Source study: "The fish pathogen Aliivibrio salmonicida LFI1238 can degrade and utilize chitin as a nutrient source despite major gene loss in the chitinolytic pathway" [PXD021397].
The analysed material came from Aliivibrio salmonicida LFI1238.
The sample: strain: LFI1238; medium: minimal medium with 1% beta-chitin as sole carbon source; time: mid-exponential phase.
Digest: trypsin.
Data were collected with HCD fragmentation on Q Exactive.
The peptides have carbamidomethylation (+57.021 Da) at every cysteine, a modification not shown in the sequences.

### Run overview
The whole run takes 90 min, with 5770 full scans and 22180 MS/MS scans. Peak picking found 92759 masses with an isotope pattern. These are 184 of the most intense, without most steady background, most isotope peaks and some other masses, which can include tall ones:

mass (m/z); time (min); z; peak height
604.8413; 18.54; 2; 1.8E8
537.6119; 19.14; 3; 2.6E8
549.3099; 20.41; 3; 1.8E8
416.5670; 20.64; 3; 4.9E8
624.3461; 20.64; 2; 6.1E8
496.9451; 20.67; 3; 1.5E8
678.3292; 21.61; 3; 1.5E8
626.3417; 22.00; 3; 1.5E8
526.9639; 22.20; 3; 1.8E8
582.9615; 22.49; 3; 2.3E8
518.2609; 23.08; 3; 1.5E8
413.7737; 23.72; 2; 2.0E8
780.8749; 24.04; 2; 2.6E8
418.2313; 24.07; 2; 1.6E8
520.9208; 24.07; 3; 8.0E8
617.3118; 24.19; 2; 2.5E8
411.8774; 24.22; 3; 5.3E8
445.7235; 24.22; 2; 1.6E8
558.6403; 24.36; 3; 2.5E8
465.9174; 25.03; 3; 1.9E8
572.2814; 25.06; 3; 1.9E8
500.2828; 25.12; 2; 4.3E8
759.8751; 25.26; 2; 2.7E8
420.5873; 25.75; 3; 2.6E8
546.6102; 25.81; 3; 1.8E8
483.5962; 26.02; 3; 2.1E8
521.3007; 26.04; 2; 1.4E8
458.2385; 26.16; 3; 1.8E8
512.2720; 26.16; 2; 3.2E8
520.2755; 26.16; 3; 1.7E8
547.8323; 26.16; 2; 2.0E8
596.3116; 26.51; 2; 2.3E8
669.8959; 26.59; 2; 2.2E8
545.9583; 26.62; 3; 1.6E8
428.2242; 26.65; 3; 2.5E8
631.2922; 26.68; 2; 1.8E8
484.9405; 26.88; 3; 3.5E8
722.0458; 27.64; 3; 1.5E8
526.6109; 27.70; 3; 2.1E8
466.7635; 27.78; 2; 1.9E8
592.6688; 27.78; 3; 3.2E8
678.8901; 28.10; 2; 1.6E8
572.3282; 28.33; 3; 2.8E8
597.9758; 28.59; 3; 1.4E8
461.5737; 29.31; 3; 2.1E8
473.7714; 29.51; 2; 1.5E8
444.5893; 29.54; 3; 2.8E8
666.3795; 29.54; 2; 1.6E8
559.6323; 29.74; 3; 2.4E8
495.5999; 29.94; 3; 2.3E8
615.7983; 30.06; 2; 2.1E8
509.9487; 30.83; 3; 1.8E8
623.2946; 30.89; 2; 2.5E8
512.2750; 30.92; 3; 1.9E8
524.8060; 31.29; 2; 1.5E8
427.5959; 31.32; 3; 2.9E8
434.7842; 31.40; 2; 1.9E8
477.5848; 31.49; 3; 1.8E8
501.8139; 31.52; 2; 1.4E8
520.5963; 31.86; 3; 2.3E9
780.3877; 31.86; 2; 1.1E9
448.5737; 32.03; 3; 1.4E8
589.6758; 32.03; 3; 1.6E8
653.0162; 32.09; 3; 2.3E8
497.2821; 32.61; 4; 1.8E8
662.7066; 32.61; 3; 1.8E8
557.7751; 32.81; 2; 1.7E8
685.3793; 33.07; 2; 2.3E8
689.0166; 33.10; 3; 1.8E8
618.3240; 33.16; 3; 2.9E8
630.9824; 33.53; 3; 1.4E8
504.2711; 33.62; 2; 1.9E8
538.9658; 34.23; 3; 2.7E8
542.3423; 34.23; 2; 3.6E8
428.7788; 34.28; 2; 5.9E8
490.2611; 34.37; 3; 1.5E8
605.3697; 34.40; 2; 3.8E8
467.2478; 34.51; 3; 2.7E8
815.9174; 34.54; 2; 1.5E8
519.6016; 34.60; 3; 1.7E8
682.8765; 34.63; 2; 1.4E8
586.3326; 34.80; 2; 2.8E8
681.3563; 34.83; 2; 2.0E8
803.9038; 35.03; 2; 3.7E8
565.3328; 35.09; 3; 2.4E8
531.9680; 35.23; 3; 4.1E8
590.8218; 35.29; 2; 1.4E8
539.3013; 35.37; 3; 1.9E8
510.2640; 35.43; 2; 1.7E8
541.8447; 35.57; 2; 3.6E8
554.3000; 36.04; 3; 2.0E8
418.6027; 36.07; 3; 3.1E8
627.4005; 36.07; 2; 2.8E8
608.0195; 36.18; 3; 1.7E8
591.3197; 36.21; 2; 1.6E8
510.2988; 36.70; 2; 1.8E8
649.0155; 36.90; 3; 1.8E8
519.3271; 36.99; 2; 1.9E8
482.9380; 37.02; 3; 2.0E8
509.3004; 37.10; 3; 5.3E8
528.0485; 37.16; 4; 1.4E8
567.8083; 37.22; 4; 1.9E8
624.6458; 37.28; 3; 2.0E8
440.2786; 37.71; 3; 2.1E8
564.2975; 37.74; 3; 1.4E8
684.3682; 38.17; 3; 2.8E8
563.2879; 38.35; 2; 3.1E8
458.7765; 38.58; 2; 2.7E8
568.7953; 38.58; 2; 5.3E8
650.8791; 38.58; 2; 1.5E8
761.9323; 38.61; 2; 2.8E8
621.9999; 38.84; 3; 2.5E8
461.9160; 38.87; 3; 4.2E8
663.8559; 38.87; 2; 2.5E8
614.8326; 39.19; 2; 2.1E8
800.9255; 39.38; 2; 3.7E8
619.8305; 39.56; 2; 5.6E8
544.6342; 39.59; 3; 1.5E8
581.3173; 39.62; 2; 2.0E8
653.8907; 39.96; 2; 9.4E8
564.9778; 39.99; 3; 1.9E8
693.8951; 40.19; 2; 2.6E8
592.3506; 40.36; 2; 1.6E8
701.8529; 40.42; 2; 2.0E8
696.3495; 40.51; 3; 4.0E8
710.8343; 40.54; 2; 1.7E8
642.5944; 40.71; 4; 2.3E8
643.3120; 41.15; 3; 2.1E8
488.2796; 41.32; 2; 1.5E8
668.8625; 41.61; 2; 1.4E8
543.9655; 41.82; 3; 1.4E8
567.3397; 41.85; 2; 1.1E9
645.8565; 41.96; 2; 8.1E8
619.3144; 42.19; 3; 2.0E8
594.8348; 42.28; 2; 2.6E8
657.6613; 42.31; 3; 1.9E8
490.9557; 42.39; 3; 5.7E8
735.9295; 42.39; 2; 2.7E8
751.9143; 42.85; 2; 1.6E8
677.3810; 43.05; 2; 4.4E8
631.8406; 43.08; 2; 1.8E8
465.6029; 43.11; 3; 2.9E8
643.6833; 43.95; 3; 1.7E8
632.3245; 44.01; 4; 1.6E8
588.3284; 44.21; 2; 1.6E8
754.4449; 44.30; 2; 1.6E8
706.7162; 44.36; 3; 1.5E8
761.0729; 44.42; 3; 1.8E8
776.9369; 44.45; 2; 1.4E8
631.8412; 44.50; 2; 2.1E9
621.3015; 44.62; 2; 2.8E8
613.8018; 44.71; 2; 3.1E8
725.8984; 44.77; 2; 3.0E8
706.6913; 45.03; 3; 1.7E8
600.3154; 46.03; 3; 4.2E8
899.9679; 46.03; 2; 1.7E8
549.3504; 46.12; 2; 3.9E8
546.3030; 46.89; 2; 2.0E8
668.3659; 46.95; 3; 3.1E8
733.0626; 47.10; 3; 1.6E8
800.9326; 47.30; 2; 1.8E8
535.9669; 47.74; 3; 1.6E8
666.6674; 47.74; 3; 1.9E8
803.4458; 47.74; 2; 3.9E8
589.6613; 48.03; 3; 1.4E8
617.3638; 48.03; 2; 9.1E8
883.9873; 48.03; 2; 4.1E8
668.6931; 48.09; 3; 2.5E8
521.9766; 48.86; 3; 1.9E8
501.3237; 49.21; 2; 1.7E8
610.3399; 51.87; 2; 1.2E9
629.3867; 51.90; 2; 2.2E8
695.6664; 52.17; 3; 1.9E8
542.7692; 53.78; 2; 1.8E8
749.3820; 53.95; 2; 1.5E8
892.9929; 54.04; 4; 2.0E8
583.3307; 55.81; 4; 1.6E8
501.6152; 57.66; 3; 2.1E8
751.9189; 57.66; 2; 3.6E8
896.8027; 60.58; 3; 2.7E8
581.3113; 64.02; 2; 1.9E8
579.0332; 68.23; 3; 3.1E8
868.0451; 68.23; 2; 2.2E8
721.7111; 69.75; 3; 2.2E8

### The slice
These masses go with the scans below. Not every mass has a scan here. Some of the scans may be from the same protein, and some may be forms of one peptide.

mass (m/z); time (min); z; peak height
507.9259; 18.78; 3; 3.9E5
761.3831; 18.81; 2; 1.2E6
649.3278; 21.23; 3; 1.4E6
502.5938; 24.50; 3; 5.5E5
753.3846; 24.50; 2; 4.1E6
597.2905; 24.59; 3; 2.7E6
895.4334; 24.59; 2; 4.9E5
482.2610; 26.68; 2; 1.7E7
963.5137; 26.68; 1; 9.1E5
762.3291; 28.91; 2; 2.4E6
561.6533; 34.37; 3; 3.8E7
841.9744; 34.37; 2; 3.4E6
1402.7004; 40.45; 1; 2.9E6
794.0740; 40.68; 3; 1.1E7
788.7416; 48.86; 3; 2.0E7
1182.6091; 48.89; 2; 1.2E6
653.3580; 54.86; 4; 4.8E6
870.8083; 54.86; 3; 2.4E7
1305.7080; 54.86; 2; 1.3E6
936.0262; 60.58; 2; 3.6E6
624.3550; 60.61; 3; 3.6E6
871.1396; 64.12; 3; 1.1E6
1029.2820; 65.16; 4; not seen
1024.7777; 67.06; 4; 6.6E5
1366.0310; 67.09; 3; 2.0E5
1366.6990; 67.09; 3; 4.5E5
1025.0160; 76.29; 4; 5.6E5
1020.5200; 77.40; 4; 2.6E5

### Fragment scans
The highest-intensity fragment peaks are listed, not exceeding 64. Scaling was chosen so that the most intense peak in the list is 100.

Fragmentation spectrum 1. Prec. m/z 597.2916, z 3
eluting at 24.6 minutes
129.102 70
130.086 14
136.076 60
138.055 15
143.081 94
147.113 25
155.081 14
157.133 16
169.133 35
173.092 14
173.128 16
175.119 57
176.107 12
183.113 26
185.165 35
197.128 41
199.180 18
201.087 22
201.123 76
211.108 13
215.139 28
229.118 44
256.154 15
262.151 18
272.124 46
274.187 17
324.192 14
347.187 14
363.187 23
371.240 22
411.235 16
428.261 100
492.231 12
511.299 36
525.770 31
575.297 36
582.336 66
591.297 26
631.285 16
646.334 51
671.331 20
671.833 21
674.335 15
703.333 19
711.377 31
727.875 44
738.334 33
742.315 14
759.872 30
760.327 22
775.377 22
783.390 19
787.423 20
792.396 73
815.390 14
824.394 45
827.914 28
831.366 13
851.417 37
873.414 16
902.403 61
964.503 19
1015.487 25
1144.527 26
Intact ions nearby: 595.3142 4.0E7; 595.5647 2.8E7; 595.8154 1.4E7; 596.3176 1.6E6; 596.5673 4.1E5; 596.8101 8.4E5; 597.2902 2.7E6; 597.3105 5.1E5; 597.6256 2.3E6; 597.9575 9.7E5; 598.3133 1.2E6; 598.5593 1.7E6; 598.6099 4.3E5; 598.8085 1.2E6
Candidate: AAELMRDDLEAM(+15.99)GPVR
Certainty: very high
Protein: Flagellar motor switch protein FliG (fliG, B6EJD7)
Peak assignments:
b2: 143.08
y1: 175.12
b3: 272.12
y2: 274.19
y3: 371.24
y4-17: 411.24
y4: 428.26
y5-64: 511.30
y5: 575.30
y6-64: 582.34
y6: 646.33
y12-64^2: 671.33
y12-64^2 iso1: 671.83
y12^2: 703.33
y7-64: 711.38
y13-64^2: 727.88
y13^2: 759.87
y7: 775.38
y14-64^2: 792.40
y14-18^2: 815.39
y14^2: 824.39
b8: 902.40
b9: 1015.49
b10: 1144.53

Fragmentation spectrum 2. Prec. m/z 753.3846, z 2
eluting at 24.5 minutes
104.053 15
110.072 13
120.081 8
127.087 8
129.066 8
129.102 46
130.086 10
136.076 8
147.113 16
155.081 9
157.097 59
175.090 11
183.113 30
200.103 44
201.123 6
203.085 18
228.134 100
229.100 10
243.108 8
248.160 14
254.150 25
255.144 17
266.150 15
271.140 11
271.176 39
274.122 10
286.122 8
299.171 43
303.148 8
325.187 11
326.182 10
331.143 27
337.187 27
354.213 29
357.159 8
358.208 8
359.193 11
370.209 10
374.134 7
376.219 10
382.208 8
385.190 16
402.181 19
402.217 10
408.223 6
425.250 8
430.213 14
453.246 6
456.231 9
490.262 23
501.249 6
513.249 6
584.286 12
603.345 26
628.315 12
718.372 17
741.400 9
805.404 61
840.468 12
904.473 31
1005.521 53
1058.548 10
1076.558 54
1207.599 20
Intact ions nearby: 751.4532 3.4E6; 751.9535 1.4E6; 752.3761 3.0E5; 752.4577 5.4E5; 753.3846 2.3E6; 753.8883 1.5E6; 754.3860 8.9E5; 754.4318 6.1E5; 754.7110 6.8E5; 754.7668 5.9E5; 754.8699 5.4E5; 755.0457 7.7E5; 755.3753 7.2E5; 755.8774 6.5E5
Candidate: VGAAMATVSDLNQTK
Certainty: very high
Protein: Flagellar motor switch protein FliG (fliG, B6EJD7)
Peak assignments:
immonium M: 104.05
int GA: 129.07
a2: 129.10
y1-17: 130.09
y1: 147.11
b2: 157.10
int AM-28: 175.09
int TV-18: 183.11
int GAA: 200.10
int TV: 201.12
int AM: 203.09
b3: 228.13
int NQ: 243.11
y2: 248.16
a4: 271.18
int AAM: 274.12
b4: 299.17
int GAAM: 331.14
y3-18: 358.21
y3-17: 359.19
y3: 376.22
a5: 402.22
b5: 430.21
y4: 490.26
b6: 501.25
b7-18: 584.29
y5: 603.35
y6: 718.37
y7: 805.40
y8: 904.47
y9: 1005.52
y10-18: 1058.55
y10: 1076.56
y11: 1207.60

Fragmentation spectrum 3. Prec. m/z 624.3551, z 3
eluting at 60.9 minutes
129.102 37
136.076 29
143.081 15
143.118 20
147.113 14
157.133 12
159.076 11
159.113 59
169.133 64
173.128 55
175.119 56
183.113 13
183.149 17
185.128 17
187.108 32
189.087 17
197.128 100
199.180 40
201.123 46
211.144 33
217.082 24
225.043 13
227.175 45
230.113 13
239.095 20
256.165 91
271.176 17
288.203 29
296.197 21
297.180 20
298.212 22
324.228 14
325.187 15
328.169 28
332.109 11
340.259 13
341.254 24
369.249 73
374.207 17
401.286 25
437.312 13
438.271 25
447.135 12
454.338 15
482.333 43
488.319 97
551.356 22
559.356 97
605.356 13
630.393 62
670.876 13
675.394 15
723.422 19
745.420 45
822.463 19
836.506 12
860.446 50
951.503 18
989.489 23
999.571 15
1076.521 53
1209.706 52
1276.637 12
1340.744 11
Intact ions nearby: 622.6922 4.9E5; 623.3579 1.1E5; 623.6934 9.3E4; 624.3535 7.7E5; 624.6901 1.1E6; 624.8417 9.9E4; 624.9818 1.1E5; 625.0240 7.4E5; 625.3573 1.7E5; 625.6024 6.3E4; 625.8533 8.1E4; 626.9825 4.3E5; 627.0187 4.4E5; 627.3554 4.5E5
Candidate: AAILLLSLSEDDAASIIR
Certainty: very high
Protein: Flagellar motor switch protein FliG (fliG, B6EJD7)
Peak assignments:
b2: 143.08
y1: 175.12
int AAS: 230.11
b3: 256.17
y2-17: 271.18
y2: 288.20
int AIL: 298.21
int SED: 332.11
int ILL: 340.26
a4: 341.25
b4: 369.25
y3: 401.29
int SEDD: 447.14
a5: 454.34
b5: 482.33
y4: 488.32
y5: 559.36
y6: 630.39
y7: 745.42
y8: 860.45
y9: 989.49
y10: 1076.52
y12: 1276.64

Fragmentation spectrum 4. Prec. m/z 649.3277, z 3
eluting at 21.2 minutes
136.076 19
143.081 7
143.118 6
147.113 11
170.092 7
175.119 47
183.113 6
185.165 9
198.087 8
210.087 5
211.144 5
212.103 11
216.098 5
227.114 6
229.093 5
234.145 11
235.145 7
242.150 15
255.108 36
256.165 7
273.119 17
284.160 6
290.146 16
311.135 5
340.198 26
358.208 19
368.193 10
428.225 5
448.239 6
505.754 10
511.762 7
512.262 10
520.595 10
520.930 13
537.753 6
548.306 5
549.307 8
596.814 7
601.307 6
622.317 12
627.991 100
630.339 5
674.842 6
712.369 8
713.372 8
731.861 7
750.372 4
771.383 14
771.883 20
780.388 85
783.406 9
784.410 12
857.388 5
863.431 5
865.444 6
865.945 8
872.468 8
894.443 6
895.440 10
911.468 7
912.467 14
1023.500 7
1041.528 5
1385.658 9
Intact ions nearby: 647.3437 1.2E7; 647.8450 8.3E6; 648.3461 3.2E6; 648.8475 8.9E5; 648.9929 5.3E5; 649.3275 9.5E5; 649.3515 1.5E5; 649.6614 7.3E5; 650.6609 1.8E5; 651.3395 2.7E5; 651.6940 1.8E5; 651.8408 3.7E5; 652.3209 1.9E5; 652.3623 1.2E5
Candidate: GGTGIPNFHFVDRKEDR selected as M+1
Certainty: high
Peak assignments:
y1: 175.12
b3-18: 198.09
b3: 216.10
b4-18: 255.11
b4: 273.12
y2: 290.15
b5-18: 368.19
y9^2: 601.31
y10^2: 674.84
y11^2: 731.86
y12-18^2: 771.38
y12-17^2: 771.88
y12^2: 780.39
y14^2: 865.44
y14^2 iso1: 865.95

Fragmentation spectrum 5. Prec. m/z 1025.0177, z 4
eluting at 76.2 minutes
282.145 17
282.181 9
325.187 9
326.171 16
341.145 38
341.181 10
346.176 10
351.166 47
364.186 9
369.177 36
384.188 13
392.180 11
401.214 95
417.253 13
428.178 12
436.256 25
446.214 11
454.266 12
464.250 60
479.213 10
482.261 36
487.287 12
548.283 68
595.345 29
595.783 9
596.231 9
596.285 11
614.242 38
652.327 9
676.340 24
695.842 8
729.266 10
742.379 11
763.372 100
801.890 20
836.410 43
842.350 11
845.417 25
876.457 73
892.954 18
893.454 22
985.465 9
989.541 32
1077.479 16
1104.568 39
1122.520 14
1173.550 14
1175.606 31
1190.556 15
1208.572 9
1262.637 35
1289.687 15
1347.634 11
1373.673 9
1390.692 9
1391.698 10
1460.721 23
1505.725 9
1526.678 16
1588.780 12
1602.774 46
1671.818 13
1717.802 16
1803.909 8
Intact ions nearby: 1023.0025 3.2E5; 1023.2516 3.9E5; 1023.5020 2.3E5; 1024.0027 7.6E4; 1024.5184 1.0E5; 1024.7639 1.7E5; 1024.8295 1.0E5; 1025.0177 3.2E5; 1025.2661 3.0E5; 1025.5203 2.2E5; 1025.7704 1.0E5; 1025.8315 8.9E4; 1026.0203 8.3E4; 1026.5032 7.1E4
Candidate: Q(+0.98)VASIIMNEHPQIQTIVLSYLDPDQSADILSQFPER
Certainty: low
Other contenders: QVASIIMN(+0.98)EHPQIQTIVLSYLDPDQSADILSQFPER - very low
Protein: Flagellar motor switch protein FliG (fliG, B6EJD7), if the peptide is right
Peak assignments for the first candidate:
b3-18: 282.15
int LDP: 326.17
int PDQ: 341.15
int LSY-18: 346.18
int LSY: 364.19
b4-18: 369.18
y3-17: 384.19
int YLD: 392.18
y3: 401.21
int PDQS: 428.18
int SYLD: 479.21
b5-18: 482.26
y4: 548.28
b6-18: 595.35
int PDQSAD: 614.24
y5: 676.34
y6: 763.37
y14^2: 801.89
y7: 876.46
y8: 989.54
y9: 1104.57
y10: 1175.61
y11: 1262.64
y12-17: 1373.67
y12: 1390.69
y12 iso1: 1391.70
y13: 1505.73
y14: 1602.77
y15: 1717.80

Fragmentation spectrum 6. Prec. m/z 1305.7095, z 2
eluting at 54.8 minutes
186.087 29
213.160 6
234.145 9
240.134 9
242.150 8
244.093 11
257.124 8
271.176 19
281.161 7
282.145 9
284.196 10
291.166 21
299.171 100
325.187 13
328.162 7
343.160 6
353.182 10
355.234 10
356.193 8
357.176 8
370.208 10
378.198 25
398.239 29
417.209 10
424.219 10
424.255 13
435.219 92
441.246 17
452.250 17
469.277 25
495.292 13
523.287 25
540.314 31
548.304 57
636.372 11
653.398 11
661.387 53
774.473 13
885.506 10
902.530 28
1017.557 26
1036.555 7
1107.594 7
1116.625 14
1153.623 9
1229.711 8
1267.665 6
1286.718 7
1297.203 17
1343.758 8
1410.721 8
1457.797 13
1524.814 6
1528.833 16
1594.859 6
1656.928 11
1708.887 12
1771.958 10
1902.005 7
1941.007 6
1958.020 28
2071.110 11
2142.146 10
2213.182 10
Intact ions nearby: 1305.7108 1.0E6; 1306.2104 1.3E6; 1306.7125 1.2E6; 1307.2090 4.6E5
Candidate: NALVAALGEDKANNLVDQILLGSGSK
Certainty: very high
Protein: Flagellar motor switch protein FliG (fliG, B6EJD7)
Peak assignments:
b2: 186.09
int LV: 213.16
y2: 234.15
int QI: 242.15
int DQ: 244.09
a3: 271.18
b3-18: 281.16
b3-17: 282.15
int ALV: 284.20
y3: 291.17
b3: 299.17
int VDQ: 343.16
int QIL: 355.23
int DQI: 357.18
y4: 378.20
b4: 398.24
y5-18: 417.21
y5: 435.22
int NNLV: 441.25
b5-17: 452.25
b5: 469.28
b6-17: 523.29
b6: 540.31
y6: 548.30
b7-17: 636.37
b7: 653.40
y7: 661.39
y8: 774.47
y9-17: 885.51
y9: 902.53
y10: 1017.56
y11: 1116.63
b12: 1153.62
y12: 1229.71
b13: 1267.67
precursor-17^2: 1297.20
y13: 1343.76
y14: 1457.80
y15: 1528.83
y16: 1656.93
b17: 1708.89
y17: 1771.96
y19-17: 1941.01
y19: 1958.02
y20: 2071.11
y21: 2142.15
y22: 2213.18

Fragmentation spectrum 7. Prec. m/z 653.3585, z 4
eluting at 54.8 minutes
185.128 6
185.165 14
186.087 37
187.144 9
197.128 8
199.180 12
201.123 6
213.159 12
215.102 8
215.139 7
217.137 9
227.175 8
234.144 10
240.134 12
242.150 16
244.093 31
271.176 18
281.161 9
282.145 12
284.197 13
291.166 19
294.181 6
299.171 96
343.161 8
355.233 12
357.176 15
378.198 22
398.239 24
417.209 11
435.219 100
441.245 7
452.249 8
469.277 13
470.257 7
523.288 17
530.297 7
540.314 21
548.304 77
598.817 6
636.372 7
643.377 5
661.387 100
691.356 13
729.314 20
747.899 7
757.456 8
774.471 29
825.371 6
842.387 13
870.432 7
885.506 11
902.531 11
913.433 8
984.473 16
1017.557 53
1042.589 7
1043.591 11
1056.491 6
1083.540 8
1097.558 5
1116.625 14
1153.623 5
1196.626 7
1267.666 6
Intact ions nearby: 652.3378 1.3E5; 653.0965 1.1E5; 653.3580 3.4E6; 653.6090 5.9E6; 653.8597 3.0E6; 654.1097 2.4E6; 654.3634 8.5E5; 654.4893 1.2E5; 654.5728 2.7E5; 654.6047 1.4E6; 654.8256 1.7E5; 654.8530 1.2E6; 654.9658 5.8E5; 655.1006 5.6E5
The same neutral mass as scan 6, at another charge and at about the same time. The peaks in common include scan 6's y4, y5, y6, y7, y8, y9, y10 and y11.
Candidate: NALVAALGEDKANNLVDQILLGSGSK
Certainty: very high
Protein: Flagellar motor switch protein FliG (fliG, B6EJD7)
Peak assignments:
int AL: 185.13
int LV-28: 185.17
b2: 186.09
int IL-28: 199.18
int LV: 213.16
int VD: 215.10
int IL: 227.18
y2: 234.14
int QI: 242.15
int DQ: 244.09
a3: 271.18
b3-18: 281.16
b3-17: 282.15
int ALV: 284.20
y3: 291.17
b3: 299.17
int VDQ: 343.16
int QIL: 355.23
int DQI: 357.18
y4: 378.20
b4: 398.24
y5-18: 417.21
y5: 435.22
int NNLV: 441.25
b5-17: 452.25
b5: 469.28
b6-17: 523.29
y6-18: 530.30
b6: 540.31
y6: 548.30
b7-17: 636.37
y7-18: 643.38
y7: 661.39
b14^2: 691.36
b15^2: 747.90
y8: 774.47
y9-17: 885.51
y9: 902.53
y10: 1017.56
y11: 1116.63
b12: 1153.62
b13: 1267.67

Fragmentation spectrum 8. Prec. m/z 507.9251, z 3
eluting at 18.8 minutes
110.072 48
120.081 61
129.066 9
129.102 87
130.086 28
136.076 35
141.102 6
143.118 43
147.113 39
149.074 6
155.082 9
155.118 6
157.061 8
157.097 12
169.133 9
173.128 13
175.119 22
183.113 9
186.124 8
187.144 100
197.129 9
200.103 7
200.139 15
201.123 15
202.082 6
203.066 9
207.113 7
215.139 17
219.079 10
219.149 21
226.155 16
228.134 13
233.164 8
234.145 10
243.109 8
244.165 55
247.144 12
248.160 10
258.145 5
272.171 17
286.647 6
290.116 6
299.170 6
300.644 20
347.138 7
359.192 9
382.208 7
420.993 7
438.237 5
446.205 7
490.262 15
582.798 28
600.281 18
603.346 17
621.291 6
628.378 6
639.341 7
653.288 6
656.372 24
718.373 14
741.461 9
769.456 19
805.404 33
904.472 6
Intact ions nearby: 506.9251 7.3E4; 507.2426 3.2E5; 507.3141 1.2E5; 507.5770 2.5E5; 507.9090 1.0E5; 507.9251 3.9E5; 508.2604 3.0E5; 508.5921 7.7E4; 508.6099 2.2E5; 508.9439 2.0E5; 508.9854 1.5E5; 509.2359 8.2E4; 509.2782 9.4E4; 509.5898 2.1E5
Against scan 2, the neutral mass is about 16.00 Da heavier. Shared peaks include scan 2's b4, y1, y2, y4, y5, y6, y7 and y8. Moved by the same mass: that scan's b5 to 446.21.
Candidate: VGAAM(+15.99)ATVSDLNQTK
Certainty: very high
Protein: Flagellar motor switch protein FliG (fliG, B6EJD7)
Peak assignments:
a2: 129.10
y1-17: 130.09
y1: 147.11
b2: 157.10
int GAA: 200.10
a3: 200.14
b3: 228.13
y2: 248.16
int AAM(+15.99): 290.12
b4: 299.17
int GAAM(+15.99): 347.14
y3-17: 359.19
b5-64: 382.21
b5: 446.21
y4: 490.26
b7-18: 600.28
y5: 603.35
y6: 718.37
y7: 805.40
y8: 904.47

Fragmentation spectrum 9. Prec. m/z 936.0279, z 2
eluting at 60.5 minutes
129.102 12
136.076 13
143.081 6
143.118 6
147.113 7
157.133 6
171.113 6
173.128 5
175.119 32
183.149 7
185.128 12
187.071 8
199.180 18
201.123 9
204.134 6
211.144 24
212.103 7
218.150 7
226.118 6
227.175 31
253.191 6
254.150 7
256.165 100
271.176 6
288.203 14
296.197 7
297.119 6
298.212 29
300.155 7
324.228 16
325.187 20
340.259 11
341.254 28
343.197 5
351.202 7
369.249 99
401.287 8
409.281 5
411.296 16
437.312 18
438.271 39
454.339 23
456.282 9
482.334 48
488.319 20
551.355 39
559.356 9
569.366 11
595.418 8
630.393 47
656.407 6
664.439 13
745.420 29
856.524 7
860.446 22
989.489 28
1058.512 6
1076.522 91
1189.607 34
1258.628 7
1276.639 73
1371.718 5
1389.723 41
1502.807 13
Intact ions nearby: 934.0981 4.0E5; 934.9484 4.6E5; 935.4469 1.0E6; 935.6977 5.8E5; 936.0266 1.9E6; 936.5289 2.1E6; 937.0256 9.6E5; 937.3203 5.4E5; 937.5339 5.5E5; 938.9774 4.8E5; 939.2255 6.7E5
Same neutral mass as scan 3, in a different charge state and at about the same time. The peaks in common include that scan's y4, y5, y6, y7, y8, y9, y10 and y12.
Candidate: AAILLLSLSEDDAASIIR
Certainty: very high
Protein: Flagellar motor switch protein FliG (fliG, B6EJD7)
Peak assignments:
b2: 143.08
int AI-28: 157.13
int LS-28: 173.13
y1: 175.12
int AI: 185.13
int DA: 187.07
int IL-28: 199.18
int LS: 201.12
int IL: 227.18
b3: 256.17
y2-17: 271.18
y2: 288.20
int AIL: 298.21
int ILL: 340.26
a4: 341.25
int AASI: 343.20
b4: 369.25
y3: 401.29
int AILL: 411.30
a5: 454.34
b5: 482.33
y4: 488.32
y5: 559.36
b6: 595.42
y6: 630.39
b7-18: 664.44
y7: 745.42
y8: 860.45
y9: 989.49
y10-18: 1058.51
y10: 1076.52
y11: 1189.61
y12-18: 1258.63
y12: 1276.64
y13-18: 1371.72
y13: 1389.72
y14: 1502.81

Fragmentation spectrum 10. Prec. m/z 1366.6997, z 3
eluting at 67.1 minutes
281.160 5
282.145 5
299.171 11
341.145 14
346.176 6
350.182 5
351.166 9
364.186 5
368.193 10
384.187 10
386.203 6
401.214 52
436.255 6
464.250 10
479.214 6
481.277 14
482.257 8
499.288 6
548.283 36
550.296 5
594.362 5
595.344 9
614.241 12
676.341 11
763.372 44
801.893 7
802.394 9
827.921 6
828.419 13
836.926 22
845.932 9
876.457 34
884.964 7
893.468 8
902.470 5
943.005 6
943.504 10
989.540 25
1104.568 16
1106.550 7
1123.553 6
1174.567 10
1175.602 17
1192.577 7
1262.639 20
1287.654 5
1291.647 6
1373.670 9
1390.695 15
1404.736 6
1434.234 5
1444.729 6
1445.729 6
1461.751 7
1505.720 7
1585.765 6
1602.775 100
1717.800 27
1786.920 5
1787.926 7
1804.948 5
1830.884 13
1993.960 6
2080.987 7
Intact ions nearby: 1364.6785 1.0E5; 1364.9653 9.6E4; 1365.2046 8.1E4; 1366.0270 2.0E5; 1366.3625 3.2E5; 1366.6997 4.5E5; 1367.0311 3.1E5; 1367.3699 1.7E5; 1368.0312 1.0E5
Candidate: QVASIIMNEHPQIQTIVLSYLDPDQSADILSQFPER selected as M+2
Certainty: very high
Protein: Flagellar motor switch protein FliG (fliG, B6EJD7)
Peak assignments:
b3-18: 281.16
b3-17: 282.15
b3: 299.17
int PDQ: 341.15
int LSY-18: 346.18
int LSY: 364.19
b4-18: 368.19
y3-17: 384.19
b4: 386.20
y3: 401.21
int SYLD: 479.21
b5-18: 481.28
b5-17: 482.26
b5: 499.29
y4: 548.28
b6-18: 594.36
b6-17: 595.34
int PDQSAD: 614.24
y5: 676.34
y6: 763.37
y14^2: 801.89
y14^2 iso1: 802.39
b15-18^2: 836.93
b15^2: 845.93
y7: 876.46
b16-18^2: 893.47
b16^2: 902.47
b17-18^2: 943.01
b17-17^2: 943.50
y8: 989.54
y9: 1104.57
b10: 1123.55
y10: 1175.60
y11: 1262.64
y12-17: 1373.67
y12: 1390.70
b13-17: 1444.73
b13-17 iso1: 1445.73
b13: 1461.75
y13: 1505.72
y14: 1602.78
y15: 1717.80
b16-17: 1786.92
b16-17 iso1: 1787.93
y16: 1830.88
y17: 1993.96
y18: 2080.99

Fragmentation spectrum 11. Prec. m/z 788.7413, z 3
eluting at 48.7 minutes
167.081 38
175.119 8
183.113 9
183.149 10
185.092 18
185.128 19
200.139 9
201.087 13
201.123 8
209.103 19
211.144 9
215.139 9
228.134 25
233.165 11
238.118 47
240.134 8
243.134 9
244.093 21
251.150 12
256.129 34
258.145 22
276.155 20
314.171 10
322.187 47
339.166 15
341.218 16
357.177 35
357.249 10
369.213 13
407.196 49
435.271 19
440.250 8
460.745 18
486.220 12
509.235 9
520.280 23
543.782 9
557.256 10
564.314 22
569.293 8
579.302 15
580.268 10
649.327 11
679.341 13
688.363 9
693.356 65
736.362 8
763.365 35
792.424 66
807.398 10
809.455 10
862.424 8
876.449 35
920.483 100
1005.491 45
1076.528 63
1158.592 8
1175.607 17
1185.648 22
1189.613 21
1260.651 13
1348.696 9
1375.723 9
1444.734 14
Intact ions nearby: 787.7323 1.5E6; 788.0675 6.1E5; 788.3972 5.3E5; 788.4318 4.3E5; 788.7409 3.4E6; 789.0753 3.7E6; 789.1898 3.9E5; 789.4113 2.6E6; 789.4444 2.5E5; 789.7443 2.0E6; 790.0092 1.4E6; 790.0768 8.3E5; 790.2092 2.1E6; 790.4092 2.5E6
Candidate: IAHLEEVQPSALAELNEIMEK
Certainty: very high
Protein: Flagellar motor switch protein FliG (fliG, B6EJD7)
Peak assignments:
int PS-18: 167.08
int PS: 185.09
b2: 185.13
int VQ-28: 200.14
int AE: 201.09
int AH: 209.10
int LE-28: 215.14
int VQ: 228.13
int PSA-18: 238.12
int LE: 243.13
int NE: 244.09
int HL: 251.15
int PSA: 256.13
y2-18: 258.15
y2: 276.16
int LAE: 314.17
b3: 322.19
int EVQ-18: 339.17
int EVQ: 357.18
int PSAL: 369.21
y3: 407.20
b4: 435.27
int PSALA: 440.25
b8^2: 460.75
int EEVQ: 486.22
int HLEE: 509.24
y4: 520.28
b10-18^2: 543.78
b5: 564.31
int PSALAE: 569.29
b11-18^2: 579.30
y5: 649.33
b6: 693.36
y6: 763.37
b7: 792.42
y7: 876.45
b8: 920.48
y8: 1005.49
y9: 1076.53
b11: 1175.61
y10: 1189.61
y11: 1260.65
y13: 1444.73

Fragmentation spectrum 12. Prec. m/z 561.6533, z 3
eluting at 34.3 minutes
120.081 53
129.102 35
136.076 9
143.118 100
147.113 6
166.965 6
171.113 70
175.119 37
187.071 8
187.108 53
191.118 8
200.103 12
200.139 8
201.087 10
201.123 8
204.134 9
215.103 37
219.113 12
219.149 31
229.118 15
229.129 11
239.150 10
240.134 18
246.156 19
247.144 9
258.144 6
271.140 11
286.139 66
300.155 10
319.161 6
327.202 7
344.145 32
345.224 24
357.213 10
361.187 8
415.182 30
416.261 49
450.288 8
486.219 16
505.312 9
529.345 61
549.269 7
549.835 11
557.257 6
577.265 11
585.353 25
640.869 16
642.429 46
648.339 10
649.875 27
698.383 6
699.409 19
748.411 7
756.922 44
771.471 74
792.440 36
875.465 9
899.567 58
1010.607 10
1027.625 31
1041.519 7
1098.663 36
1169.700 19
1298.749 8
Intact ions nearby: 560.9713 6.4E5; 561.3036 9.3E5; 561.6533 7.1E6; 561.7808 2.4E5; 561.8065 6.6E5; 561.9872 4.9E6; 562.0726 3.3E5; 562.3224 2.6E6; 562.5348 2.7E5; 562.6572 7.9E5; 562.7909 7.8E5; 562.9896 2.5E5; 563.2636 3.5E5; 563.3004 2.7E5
Candidate: VADVEAAQKEILAVAR
Certainty: very high
Protein: Flagellar motor switch protein FliG (fliG, B6EJD7)
Peak assignments:
a2: 143.12
b2: 171.11
y1: 175.12
int AD: 187.07
int DV-28: 187.11
int AQ: 200.10
int EA: 201.09
int VE-28: 201.12
int DV: 215.10
int VE: 229.12
y2-17: 229.13
y2: 246.16
a3: 258.14
int AAQ: 271.14
b3: 286.14
int VEA: 300.16
int DVE: 344.15
y3: 345.22
int ADVE: 415.18
y4: 416.26
y8^2: 450.29
y9-18^2: 505.31
y5: 529.35
y10^2: 549.84
y11^2: 585.35
y12-18^2: 640.87
y6: 642.43
y12^2: 649.88
y13^2: 699.41
y14-17^2: 748.41
y14^2: 756.92
y7: 771.47
y15^2: 792.44
y8: 899.57
y9-17: 1010.61
y9: 1027.63
b10: 1041.52
y10: 1098.66
y11: 1169.70
y12: 1298.75

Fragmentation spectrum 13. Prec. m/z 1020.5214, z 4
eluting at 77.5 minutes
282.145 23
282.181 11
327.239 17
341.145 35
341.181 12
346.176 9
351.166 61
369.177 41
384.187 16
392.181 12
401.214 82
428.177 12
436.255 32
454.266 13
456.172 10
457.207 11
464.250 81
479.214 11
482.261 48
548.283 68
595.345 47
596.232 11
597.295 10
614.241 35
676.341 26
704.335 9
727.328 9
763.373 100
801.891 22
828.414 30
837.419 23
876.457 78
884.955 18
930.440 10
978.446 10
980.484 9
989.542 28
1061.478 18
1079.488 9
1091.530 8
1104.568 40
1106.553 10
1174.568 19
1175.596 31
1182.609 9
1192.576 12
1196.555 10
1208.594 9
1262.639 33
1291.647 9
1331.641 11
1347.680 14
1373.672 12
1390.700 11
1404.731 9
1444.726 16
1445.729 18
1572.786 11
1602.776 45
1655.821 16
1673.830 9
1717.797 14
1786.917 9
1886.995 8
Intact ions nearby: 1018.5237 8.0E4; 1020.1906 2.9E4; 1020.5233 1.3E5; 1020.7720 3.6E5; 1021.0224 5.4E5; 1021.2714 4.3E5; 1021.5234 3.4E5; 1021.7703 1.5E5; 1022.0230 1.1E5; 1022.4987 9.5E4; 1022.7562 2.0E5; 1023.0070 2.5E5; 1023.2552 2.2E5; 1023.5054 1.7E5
Candidate: (-17.03)-QVASIIMNEHPQIQTIVLSYLDPDQSADILSQFPER
Certainty: very high
Protein: Flagellar motor switch protein FliG (fliG, B6EJD7)
Peak assignments:
b3: 282.15
int PDQ: 341.15
a4: 341.18
b4-18: 351.17
b4: 369.18
y3-17: 384.19
int YLD: 392.18
y3: 401.21
int PDQS: 428.18
a5: 454.27
int DPDQ: 456.17
b5-18: 464.25
int SYLD: 479.21
b5: 482.26
y4: 548.28
b6: 595.35
int PDQSAD: 614.24
y5: 676.34
y6: 763.37
y14^2: 801.89
b15-18^2: 828.41
b15^2: 837.42
y7: 876.46
b16-18^2: 884.96
y8: 989.54
y9: 1104.57
y10: 1175.60
y11: 1262.64
b12: 1331.64
y12-17: 1373.67
y12: 1390.70
b13: 1444.73
b13 iso1: 1445.73
b14: 1572.79
y14: 1602.78
b15-18: 1655.82
b15: 1673.83
y15: 1717.80
b16: 1786.92

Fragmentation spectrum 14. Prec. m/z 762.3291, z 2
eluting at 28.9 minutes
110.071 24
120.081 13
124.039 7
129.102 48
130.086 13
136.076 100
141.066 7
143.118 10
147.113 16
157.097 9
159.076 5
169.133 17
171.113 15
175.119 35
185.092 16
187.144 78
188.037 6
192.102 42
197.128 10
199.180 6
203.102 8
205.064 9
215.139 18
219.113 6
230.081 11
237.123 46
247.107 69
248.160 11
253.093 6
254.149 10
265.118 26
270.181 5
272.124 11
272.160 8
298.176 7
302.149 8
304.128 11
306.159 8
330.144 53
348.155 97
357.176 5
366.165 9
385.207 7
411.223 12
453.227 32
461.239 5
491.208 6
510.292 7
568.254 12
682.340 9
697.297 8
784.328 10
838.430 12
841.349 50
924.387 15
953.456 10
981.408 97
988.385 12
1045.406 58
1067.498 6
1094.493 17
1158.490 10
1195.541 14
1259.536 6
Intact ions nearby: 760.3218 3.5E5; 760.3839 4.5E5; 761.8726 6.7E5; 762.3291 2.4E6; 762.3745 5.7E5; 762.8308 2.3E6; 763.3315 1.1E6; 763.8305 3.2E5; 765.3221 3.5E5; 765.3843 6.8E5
Candidate: YTTIGM(+15.99)GSEDFMR
Certainty: very high
Protein: Flagellar motor switch protein FliG (fliG, B6EJD7)
Peak assignments:
immonium F: 120.08
immonium Y: 136.08
int IG-28: 143.12
int IG: 171.11
y1: 175.12
int TT-18: 185.09
int TI-28: 187.14
int TI-18: 197.13
int TT: 203.10
int GM(+15.99): 205.06
int TI: 215.14
a2: 237.12
b2-18: 247.11
int TIG-18: 254.15
b2: 265.12
int TIG: 272.16
y2: 306.16
b3-18: 348.16
b3: 366.17
y3: 453.23
b4-18: 461.24
y4: 568.25
y5: 697.30
y6: 784.33
y7: 841.35
y8-64: 924.39
y9-64: 981.41
y8: 988.39
y9: 1045.41
y10-64: 1094.49
y10: 1158.49
y11-64: 1195.54
y11: 1259.54

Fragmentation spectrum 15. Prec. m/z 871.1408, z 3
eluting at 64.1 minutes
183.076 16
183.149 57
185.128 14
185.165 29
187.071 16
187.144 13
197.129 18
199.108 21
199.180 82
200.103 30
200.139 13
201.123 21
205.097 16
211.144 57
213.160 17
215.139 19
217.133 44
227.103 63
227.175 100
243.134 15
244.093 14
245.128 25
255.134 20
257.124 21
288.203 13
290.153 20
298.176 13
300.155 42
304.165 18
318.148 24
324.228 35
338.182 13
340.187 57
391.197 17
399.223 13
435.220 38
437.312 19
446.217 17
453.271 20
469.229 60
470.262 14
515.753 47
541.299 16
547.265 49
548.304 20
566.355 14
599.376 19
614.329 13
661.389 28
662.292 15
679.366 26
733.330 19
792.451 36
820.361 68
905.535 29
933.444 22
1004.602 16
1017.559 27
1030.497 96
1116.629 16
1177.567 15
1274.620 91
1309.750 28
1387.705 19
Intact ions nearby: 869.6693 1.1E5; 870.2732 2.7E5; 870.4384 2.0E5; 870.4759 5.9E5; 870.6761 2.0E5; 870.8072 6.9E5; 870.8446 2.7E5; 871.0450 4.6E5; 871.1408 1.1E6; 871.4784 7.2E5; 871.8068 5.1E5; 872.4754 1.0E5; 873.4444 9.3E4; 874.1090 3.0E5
Relative to scan 7, the neutral mass is about 1.00 Da heavier. Shared peaks include scan 7's y5, y6, y7, y10 and y11. Moved by the same mass: scan 7's b5 to 470.26, b6 to 541.30.
Candidate: N(+0.98)ALVAALGEDKANNLVDQILLGSGSK
Certainty: high
Protein: Flagellar motor switch protein FliG (fliG, B6EJD7)
Peak assignments:
b2: 187.07
b3: 300.16
b4: 399.22
y5: 435.22
b5: 470.26
b6: 541.30
y6: 548.30
y7: 661.39
y10: 1017.56
y11: 1116.63

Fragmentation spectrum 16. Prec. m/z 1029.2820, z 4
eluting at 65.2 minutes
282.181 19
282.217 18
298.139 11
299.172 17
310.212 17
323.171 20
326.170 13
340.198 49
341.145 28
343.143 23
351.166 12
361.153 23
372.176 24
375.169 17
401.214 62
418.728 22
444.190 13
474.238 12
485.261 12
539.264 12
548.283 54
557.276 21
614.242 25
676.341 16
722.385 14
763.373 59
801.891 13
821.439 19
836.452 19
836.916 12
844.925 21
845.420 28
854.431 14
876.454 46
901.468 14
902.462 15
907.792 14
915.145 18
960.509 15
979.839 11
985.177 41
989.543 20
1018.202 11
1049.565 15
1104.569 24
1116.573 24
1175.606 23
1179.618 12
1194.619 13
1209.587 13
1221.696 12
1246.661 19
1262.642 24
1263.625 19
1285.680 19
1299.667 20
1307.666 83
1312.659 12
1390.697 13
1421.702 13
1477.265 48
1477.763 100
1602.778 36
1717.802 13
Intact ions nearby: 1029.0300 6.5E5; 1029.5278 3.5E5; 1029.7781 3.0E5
Candidate: QVASIIM(+15.99)NEHPQIQTIVLSYLDPDQSADILSQFPER selected as M+2
Certainty: low
Other contenders: QVASIIM(+15.99)N(+0.98)EHPQIQTIVLSYLDPDQSADILSQFPER selected as M+1 - very low; QVASIIM(+15.99)NEHPQIQ(+0.98)TIVLSYLDPDQSADILSQFPER selected as M+1 - very low
A deamidated peptide is hard to tell from a heavier isotope of the unmodified one.
Protein: Flagellar motor switch protein FliG (fliG, B6EJD7)
Peak assignments for the first candidate:
b3: 299.17
int LDP: 326.17
int PDQ: 341.15
int IM(+15.99)N: 375.17
y3: 401.21
y4: 548.28
int PDQSAD: 614.24
y5: 676.34
y6: 763.37
y14^2: 801.89
b15-18^2: 844.93
b15-17^2: 845.42
y7: 876.45
b16-18^2: 901.47
y8: 989.54
y9: 1104.57
y10: 1175.61
y21-18^2: 1194.62
y11: 1262.64
y12: 1390.70
y14: 1602.78
y15: 1717.80

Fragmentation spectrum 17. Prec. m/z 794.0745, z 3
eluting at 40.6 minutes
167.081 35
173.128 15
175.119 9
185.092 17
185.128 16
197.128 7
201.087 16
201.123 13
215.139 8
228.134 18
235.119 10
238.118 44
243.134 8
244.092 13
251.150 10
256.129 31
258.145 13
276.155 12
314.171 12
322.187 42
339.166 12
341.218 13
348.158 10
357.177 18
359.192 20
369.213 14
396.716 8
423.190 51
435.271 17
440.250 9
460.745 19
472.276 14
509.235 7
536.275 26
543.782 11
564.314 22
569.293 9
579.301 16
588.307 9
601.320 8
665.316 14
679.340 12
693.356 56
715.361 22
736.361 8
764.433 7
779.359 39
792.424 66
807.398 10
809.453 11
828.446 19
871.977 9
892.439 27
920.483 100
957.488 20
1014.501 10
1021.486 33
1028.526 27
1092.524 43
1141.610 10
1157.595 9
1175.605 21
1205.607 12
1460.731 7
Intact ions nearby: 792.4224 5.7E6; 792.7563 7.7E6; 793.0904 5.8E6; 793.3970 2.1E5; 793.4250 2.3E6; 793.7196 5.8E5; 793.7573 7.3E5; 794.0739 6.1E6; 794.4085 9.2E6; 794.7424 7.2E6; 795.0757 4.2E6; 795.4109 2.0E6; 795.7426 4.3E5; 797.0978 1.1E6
Against scan 11, the neutral mass is about 16.00 Da heavier. The peaks in common include that scan's b4, b5, b6, b7, b8, b8^2, b11 and y2. Moved by the same mass: that scan's y3 to 423.19, y4 to 536.28, y5 to 665.32, y6 to 779.36, y7 to 892.44.
Candidate: IAHLEEVQPSALAELNEIM(+15.99)EK
Certainty: very high
Protein: Flagellar motor switch protein FliG (fliG, B6EJD7)
Peak assignments:
int PS-18: 167.08
int PS: 185.09
b2: 185.13
int AE: 201.09
int LE-28: 215.14
int VQ: 228.13
int PSA-18: 238.12
int LE: 243.13
int NE: 244.09
int HL: 251.15
int PSA: 256.13
y2-18: 258.15
y2: 276.16
int LAE: 314.17
b3: 322.19
int EVQ-18: 339.17
int EVQ: 357.18
y3-64: 359.19
int PSAL: 369.21
b7^2: 396.72
y3: 423.19
b4: 435.27
int PSALA: 440.25
b8^2: 460.75
y4-64: 472.28
int HLEE: 509.24
y4: 536.28
b10-18^2: 543.78
b5: 564.31
int PSALAE: 569.29
b11-18^2: 579.30
b11^2: 588.31
y5-64: 601.32
y5: 665.32
b6: 693.36
y6-64: 715.36
a7: 764.43
y6: 779.36
b7: 792.42
y7-64: 828.45
y7: 892.44
b8: 920.48
y8-64: 957.49
y8: 1021.49
y9-64: 1028.53
y9: 1092.52
y10-64: 1141.61
b11-18: 1157.60
b11: 1175.61
y10: 1205.61
y13: 1460.73

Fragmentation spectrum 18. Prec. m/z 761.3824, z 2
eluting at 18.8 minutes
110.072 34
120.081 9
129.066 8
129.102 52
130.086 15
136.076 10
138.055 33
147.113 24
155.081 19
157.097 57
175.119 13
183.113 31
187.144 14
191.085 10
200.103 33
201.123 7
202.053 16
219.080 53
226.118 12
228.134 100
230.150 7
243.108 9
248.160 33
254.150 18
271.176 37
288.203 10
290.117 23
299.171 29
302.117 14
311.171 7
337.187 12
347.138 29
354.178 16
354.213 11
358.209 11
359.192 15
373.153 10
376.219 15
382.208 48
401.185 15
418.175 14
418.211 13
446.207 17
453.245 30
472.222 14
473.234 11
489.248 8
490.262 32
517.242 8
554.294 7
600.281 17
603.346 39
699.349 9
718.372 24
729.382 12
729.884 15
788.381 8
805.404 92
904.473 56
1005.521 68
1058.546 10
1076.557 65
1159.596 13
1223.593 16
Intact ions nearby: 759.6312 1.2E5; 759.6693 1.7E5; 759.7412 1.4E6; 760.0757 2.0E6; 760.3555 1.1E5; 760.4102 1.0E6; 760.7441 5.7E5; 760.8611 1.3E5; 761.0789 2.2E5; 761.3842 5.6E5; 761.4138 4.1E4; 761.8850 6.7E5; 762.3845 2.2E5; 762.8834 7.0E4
The same neutral mass as scan 8, at another charge and at about the same time. Recurring here: that scan's b5, y1, y2, y4, y5, y6, y7 and y8.
Candidate: VGAAM(+15.99)ATVSDLNQTK
Certainty: very high
Protein: Flagellar motor switch protein FliG (fliG, B6EJD7)
Peak assignments:
int GA: 129.07
a2: 129.10
y1-17: 130.09
y1: 147.11
b2: 157.10
int TV-18: 183.11
int AM(+15.99)-28: 191.09
int GAA: 200.10
int TV: 201.12
int AM(+15.99): 219.08
b3: 228.13
y2-18: 230.15
int NQ: 243.11
y2: 248.16
a4: 271.18
int AAM(+15.99): 290.12
b4: 299.17
int GAAM(+15.99): 347.14
y3-18: 358.21
y3-17: 359.19
y3: 376.22
b5-64: 382.21
a5: 418.21
b5: 446.21
b6-64: 453.25
y4-17: 473.23
a6: 489.25
y4: 490.26
b6: 517.24
b7-64: 554.29
b7-18: 600.28
y5: 603.35
b8-18: 699.35
y6: 718.37
precursor-64^2: 729.38
precursor-64^2 iso1: 729.88
y7-17: 788.38
y7: 805.40
y8: 904.47
y9: 1005.52
y10-18: 1058.55
y10: 1076.56
y11-64: 1159.60
y11: 1223.59

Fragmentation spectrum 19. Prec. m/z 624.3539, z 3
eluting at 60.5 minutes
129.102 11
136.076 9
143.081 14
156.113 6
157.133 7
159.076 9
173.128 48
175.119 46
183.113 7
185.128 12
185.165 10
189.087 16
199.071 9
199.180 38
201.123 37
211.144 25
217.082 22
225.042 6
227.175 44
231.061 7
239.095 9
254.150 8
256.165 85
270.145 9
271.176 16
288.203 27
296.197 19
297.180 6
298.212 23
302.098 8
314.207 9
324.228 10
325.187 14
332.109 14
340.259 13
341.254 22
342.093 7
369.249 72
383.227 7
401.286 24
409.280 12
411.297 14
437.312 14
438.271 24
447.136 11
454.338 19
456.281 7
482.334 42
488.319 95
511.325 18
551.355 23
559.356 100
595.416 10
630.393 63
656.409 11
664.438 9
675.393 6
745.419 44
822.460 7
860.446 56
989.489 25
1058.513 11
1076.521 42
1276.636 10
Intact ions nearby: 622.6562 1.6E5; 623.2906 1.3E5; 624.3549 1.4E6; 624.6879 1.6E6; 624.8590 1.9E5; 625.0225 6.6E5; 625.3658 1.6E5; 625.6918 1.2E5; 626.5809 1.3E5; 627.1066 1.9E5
The same neutral mass as scan 9, at another charge and at about the same time. Recurring here: scan 9's y4, y5, y6, y7, y8, y9, y10 and y12.
Candidate: AAILLLSLSEDDAASIIR
Certainty: very high
Protein: Flagellar motor switch protein FliG (fliG, B6EJD7)
Peak assignments:
b2: 143.08
int AI-28: 157.13
int AS: 159.08
int LS-28: 173.13
y1: 175.12
int LS-18: 183.11
int AI: 185.13
int SE-28: 189.09
int SE-18: 199.07
int IL-28: 199.18
int LS: 201.12
int SE: 217.08
int IL: 227.18
int DD: 231.06
b3: 256.17
y2-17: 271.18
y2: 288.20
int LLS-18: 296.20
int AIL: 298.21
int DDA: 302.10
int LLS: 314.21
int SED: 332.11
int ILL: 340.26
a4: 341.25
b4: 369.25
y3: 401.29
int AILL: 411.30
int SEDD: 447.14
a5: 454.34
b5: 482.33
y4: 488.32
y5: 559.36
b6: 595.42
y6: 630.39
b7-18: 664.44
y7: 745.42
y8: 860.45
y9: 989.49
y10-18: 1058.51
y10: 1076.52
y12: 1276.64

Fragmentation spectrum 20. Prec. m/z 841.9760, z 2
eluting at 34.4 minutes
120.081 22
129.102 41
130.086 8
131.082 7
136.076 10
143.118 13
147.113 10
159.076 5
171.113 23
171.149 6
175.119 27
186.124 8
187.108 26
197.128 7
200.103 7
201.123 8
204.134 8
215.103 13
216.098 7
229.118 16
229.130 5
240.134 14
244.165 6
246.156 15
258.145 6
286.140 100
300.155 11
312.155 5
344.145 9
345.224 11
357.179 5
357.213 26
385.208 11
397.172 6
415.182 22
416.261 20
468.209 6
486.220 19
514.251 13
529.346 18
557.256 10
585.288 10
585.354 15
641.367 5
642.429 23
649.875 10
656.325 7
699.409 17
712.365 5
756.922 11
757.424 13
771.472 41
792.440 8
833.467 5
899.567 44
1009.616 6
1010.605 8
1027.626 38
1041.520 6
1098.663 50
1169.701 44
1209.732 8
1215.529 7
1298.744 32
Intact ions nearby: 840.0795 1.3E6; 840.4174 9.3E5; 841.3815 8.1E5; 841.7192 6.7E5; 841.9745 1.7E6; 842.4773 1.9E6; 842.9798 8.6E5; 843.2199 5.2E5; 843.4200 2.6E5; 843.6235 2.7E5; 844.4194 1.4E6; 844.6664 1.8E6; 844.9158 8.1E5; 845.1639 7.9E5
Same neutral mass as scan 12, at another charge and at about the same time. Shared peaks include that scan's y10, y11, y11^2, y12, y12^2, y13^2, y14^2 and y15^2.
Candidate: VADVEAAQKEILAVAR
Certainty: very high
Protein: Flagellar motor switch protein FliG (fliG, B6EJD7)
Peak assignments:
a2: 143.12
b2: 171.11
y1: 175.12
int DV-28: 187.11
int AQ: 200.10
int VE-28: 201.12
int DV: 215.10
int VE: 229.12
y2-17: 229.13
y2: 246.16
a3: 258.15
b3: 286.14
int VEA: 300.16
int DVE: 344.15
y3: 345.22
a4: 357.21
b4: 385.21
int ADVE: 415.18
y4: 416.26
b5: 514.25
y5: 529.35
b6: 585.29
y11^2: 585.35
y12-17^2: 641.37
y6: 642.43
y12^2: 649.88
b7: 656.33
y13^2: 699.41
y14^2: 756.92
y14^2 iso1: 757.42
y7: 771.47
y15^2: 792.44
precursor-17^2: 833.47
y8: 899.57
y9-18: 1009.62
y9-17: 1010.61
y9: 1027.63
b10: 1041.52
y10: 1098.66
y11: 1169.70
y12: 1298.74

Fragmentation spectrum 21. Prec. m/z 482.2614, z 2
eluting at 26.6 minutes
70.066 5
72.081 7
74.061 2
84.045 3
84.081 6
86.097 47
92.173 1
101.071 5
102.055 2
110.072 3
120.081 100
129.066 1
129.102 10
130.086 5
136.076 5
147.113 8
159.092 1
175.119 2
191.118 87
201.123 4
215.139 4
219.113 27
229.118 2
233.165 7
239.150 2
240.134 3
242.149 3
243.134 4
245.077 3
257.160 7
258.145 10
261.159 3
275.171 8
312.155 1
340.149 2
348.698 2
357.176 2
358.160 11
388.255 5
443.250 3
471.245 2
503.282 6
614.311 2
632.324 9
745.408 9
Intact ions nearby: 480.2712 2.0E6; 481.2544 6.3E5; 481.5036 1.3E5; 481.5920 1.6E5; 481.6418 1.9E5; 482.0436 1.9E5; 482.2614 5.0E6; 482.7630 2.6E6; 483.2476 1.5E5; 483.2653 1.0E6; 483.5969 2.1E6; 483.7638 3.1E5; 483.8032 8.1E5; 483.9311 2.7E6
Candidate: AFLEDIQK
Certainty: very high
Protein: Flagellar motor switch protein FliG (fliG, B6EJD7)
Peak assignments:
immonium E-18: 84.05
immonium K-17: 84.08
immonium L/I: 86.10
immonium Q: 101.07
immonium E: 102.06
immonium F: 120.08
y1-18: 129.10
y1-17: 130.09
y1: 147.11
a2: 191.12
int DI-28: 201.12
int LE-28: 215.14
b2: 219.11
int DI: 229.12
int FL-28: 233.17
int IQ: 242.15
int LE: 243.13
int ED: 245.08
y2-18: 257.16
y2-17: 258.15
int FL: 261.16
y2: 275.17
int LED-18: 340.15
int DIQ: 357.18
int LED: 358.16
y3: 388.26
int LEDI: 471.25
y4: 503.28
y5-18: 614.31
y5: 632.32
y6: 745.41

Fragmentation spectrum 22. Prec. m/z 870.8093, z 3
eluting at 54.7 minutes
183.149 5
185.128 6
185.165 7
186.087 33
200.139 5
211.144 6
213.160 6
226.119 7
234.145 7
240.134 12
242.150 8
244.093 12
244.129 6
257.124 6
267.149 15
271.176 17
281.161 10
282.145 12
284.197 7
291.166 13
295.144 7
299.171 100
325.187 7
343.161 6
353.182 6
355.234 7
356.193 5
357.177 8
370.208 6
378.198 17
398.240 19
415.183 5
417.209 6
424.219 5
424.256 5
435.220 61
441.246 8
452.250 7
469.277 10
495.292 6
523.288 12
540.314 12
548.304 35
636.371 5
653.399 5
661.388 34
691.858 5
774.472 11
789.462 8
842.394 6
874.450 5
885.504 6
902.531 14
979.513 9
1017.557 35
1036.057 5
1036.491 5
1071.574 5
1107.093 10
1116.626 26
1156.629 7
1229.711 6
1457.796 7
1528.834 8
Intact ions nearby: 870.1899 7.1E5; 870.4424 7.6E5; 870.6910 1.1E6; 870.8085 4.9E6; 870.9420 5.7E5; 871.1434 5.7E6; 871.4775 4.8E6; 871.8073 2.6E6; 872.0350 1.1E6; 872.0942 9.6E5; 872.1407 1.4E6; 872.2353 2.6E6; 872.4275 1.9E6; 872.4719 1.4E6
Same neutral mass as scan 7, at another charge and at about the same time. The peaks in common include scan 7's y4, y5, y6, y7, y8, y9, y10 and y11.
Candidate: NALVAALGEDKANNLVDQILLGSGSK
Certainty: very high
Protein: Flagellar motor switch protein FliG (fliG, B6EJD7)
Peak assignments:
int AL: 185.13
int LV-28: 185.17
b2: 186.09
int KA: 200.14
int LV: 213.16
y2: 234.15
int QI: 242.15
int DQ: 244.09
int DK: 244.13
a3: 271.18
b3-18: 281.16
b3-17: 282.15
int ALV: 284.20
y3: 291.17
b3: 299.17
int VDQ: 343.16
int QIL: 355.23
int DQI: 357.18
y4: 378.20
b4: 398.24
int LGED: 415.18
y5-18: 417.21
y5: 435.22
int NNLV: 441.25
b5-17: 452.25
b5: 469.28
b6-17: 523.29
b6: 540.31
y6: 548.30
b7-17: 636.37
b7: 653.40
y7: 661.39
y8: 774.47
y9-17: 885.50
y9: 902.53
y19^2: 979.51
y10: 1017.56
y20^2: 1036.06
y21^2: 1071.57
y22^2: 1107.09
y11: 1116.63
y23^2: 1156.63
y12: 1229.71
y14: 1457.80
y15: 1528.83

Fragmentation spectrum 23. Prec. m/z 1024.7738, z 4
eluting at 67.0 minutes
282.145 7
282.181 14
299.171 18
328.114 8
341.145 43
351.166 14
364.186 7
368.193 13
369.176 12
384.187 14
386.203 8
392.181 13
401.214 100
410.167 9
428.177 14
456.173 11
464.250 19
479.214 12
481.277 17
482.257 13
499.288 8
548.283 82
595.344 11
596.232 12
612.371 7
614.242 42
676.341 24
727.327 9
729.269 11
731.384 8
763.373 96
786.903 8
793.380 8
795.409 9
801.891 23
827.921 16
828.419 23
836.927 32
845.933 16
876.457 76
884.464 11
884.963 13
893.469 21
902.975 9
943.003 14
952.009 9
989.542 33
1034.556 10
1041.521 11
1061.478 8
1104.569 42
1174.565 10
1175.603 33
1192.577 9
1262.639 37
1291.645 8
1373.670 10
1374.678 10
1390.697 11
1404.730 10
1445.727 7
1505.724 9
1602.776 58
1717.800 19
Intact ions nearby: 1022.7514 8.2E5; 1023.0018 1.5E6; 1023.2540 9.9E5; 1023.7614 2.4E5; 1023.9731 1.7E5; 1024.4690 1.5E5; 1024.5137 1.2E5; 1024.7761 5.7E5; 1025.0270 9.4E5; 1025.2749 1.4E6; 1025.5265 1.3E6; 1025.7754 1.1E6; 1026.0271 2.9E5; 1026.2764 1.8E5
Compared with scan 13, this peptide measures about 17.01 Da heavier. Shared peaks include scan 13's y8, y9, y10, y11, y12, y14, y14^2 and y15. Shifted by that mass, divided by the ion's charge: that scan's b15^2 to 845.93.
Candidate: QVASIIMNEHPQIQTIVLSYLDPDQSADILSQFPER
Certainty: very high
Protein: Flagellar motor switch protein FliG (fliG, B6EJD7)
Peak assignments:
b3-17: 282.15
b3: 299.17
int DPD: 328.11
int PDQ: 341.15
int LSY: 364.19
b4-18: 368.19
b4-17: 369.18
y3-17: 384.19
b4: 386.20
int YLD: 392.18
y3: 401.21
int PDQS: 428.18
int DPDQ: 456.17
int SYLD: 479.21
b5-18: 481.28
b5-17: 482.26
b5: 499.29
y4: 548.28
b6-17: 595.34
b6: 612.37
int PDQSAD: 614.24
y5: 676.34
b13^2: 731.38
y6: 763.37
b14-17^2: 786.90
y14-17^2: 793.38
b14^2: 795.41
y14^2: 801.89
b15-18^2: 836.93
b15^2: 845.93
y7: 876.46
b16-18^2: 893.47
b17-18^2: 943.00
b17^2: 952.01
y8: 989.54
y9: 1104.57
y10: 1175.60
y11: 1262.64
y12-17: 1373.67
y12-17 iso1: 1374.68
y12: 1390.70
y13: 1505.72
y14: 1602.78
y15: 1717.80

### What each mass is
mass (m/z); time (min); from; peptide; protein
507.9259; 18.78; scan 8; VGAAM(+15.99)ATVSDLNQTK; fliG
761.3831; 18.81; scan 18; VGAAM(+15.99)ATVSDLNQTK; fliG
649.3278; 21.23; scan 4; GGTGIPNFHFVDRKEDR selected as M+1; -
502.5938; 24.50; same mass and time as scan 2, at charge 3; VGAAMATVSDLNQTK; fliG
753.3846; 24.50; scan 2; VGAAMATVSDLNQTK; fliG
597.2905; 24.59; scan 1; AAELMRDDLEAM(+15.99)GPVR; fliG
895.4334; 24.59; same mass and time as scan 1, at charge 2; AAELMRDDLEAM(+15.99)GPVR; fliG
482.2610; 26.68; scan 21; AFLEDIQK; fliG
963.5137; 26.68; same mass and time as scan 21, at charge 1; AFLEDIQK; fliG
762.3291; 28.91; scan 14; YTTIGM(+15.99)GSEDFMR; fliG
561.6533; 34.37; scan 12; VADVEAAQKEILAVAR; fliG
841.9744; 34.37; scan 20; VADVEAAQKEILAVAR; fliG
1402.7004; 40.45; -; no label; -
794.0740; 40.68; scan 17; IAHLEEVQPSALAELNEIM(+15.99)EK; fliG
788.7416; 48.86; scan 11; IAHLEEVQPSALAELNEIMEK; fliG
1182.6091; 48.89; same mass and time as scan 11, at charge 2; IAHLEEVQPSALAELNEIMEK; fliG
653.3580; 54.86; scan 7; NALVAALGEDKANNLVDQILLGSGSK; fliG
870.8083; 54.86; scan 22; NALVAALGEDKANNLVDQILLGSGSK; fliG
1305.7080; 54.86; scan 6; NALVAALGEDKANNLVDQILLGSGSK; fliG
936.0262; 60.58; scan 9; AAILLLSLSEDDAASIIR; fliG
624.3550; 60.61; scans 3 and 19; AAILLLSLSEDDAASIIR; fliG
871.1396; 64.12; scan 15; N(+0.98)ALVAALGEDKANNLVDQILLGSGSK; fliG
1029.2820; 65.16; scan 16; QVASIIM(+15.99)NEHPQIQTIVLSYLDPDQSADILSQFPER selected as M+2 (uncertain); fliG
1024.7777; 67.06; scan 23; QVASIIMNEHPQIQTIVLSYLDPDQSADILSQFPER; fliG
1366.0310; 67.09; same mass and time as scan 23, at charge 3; QVASIIMNEHPQIQTIVLSYLDPDQSADILSQFPER; fliG
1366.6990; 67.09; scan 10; QVASIIMNEHPQIQTIVLSYLDPDQSADILSQFPER selected as M+2; fliG
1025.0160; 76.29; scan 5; Q(+0.98)VASIIMNEHPQIQTIVLSYLDPDQSADILSQFPER (uncertain); fliG, if the peptide is right
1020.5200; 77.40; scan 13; (-17.03)-QVASIIMNEHPQIQTIVLSYLDPDQSADILSQFPER; fliG

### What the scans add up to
- Scans 1, 2, 3, 6, 7, 8, 9, 10, 11, 12, 13, 14, 15, 16, 17, 18, 19, 20, 21, 22 and 23: 9 peptides of Flagellar motor switch protein FliG (fliG, B6EJD7). These scans cover residues 29-46, 56-70, 77-123, 135-170, 179-199 and 301-332 of its 350 residues. Scan 5 may belong here too.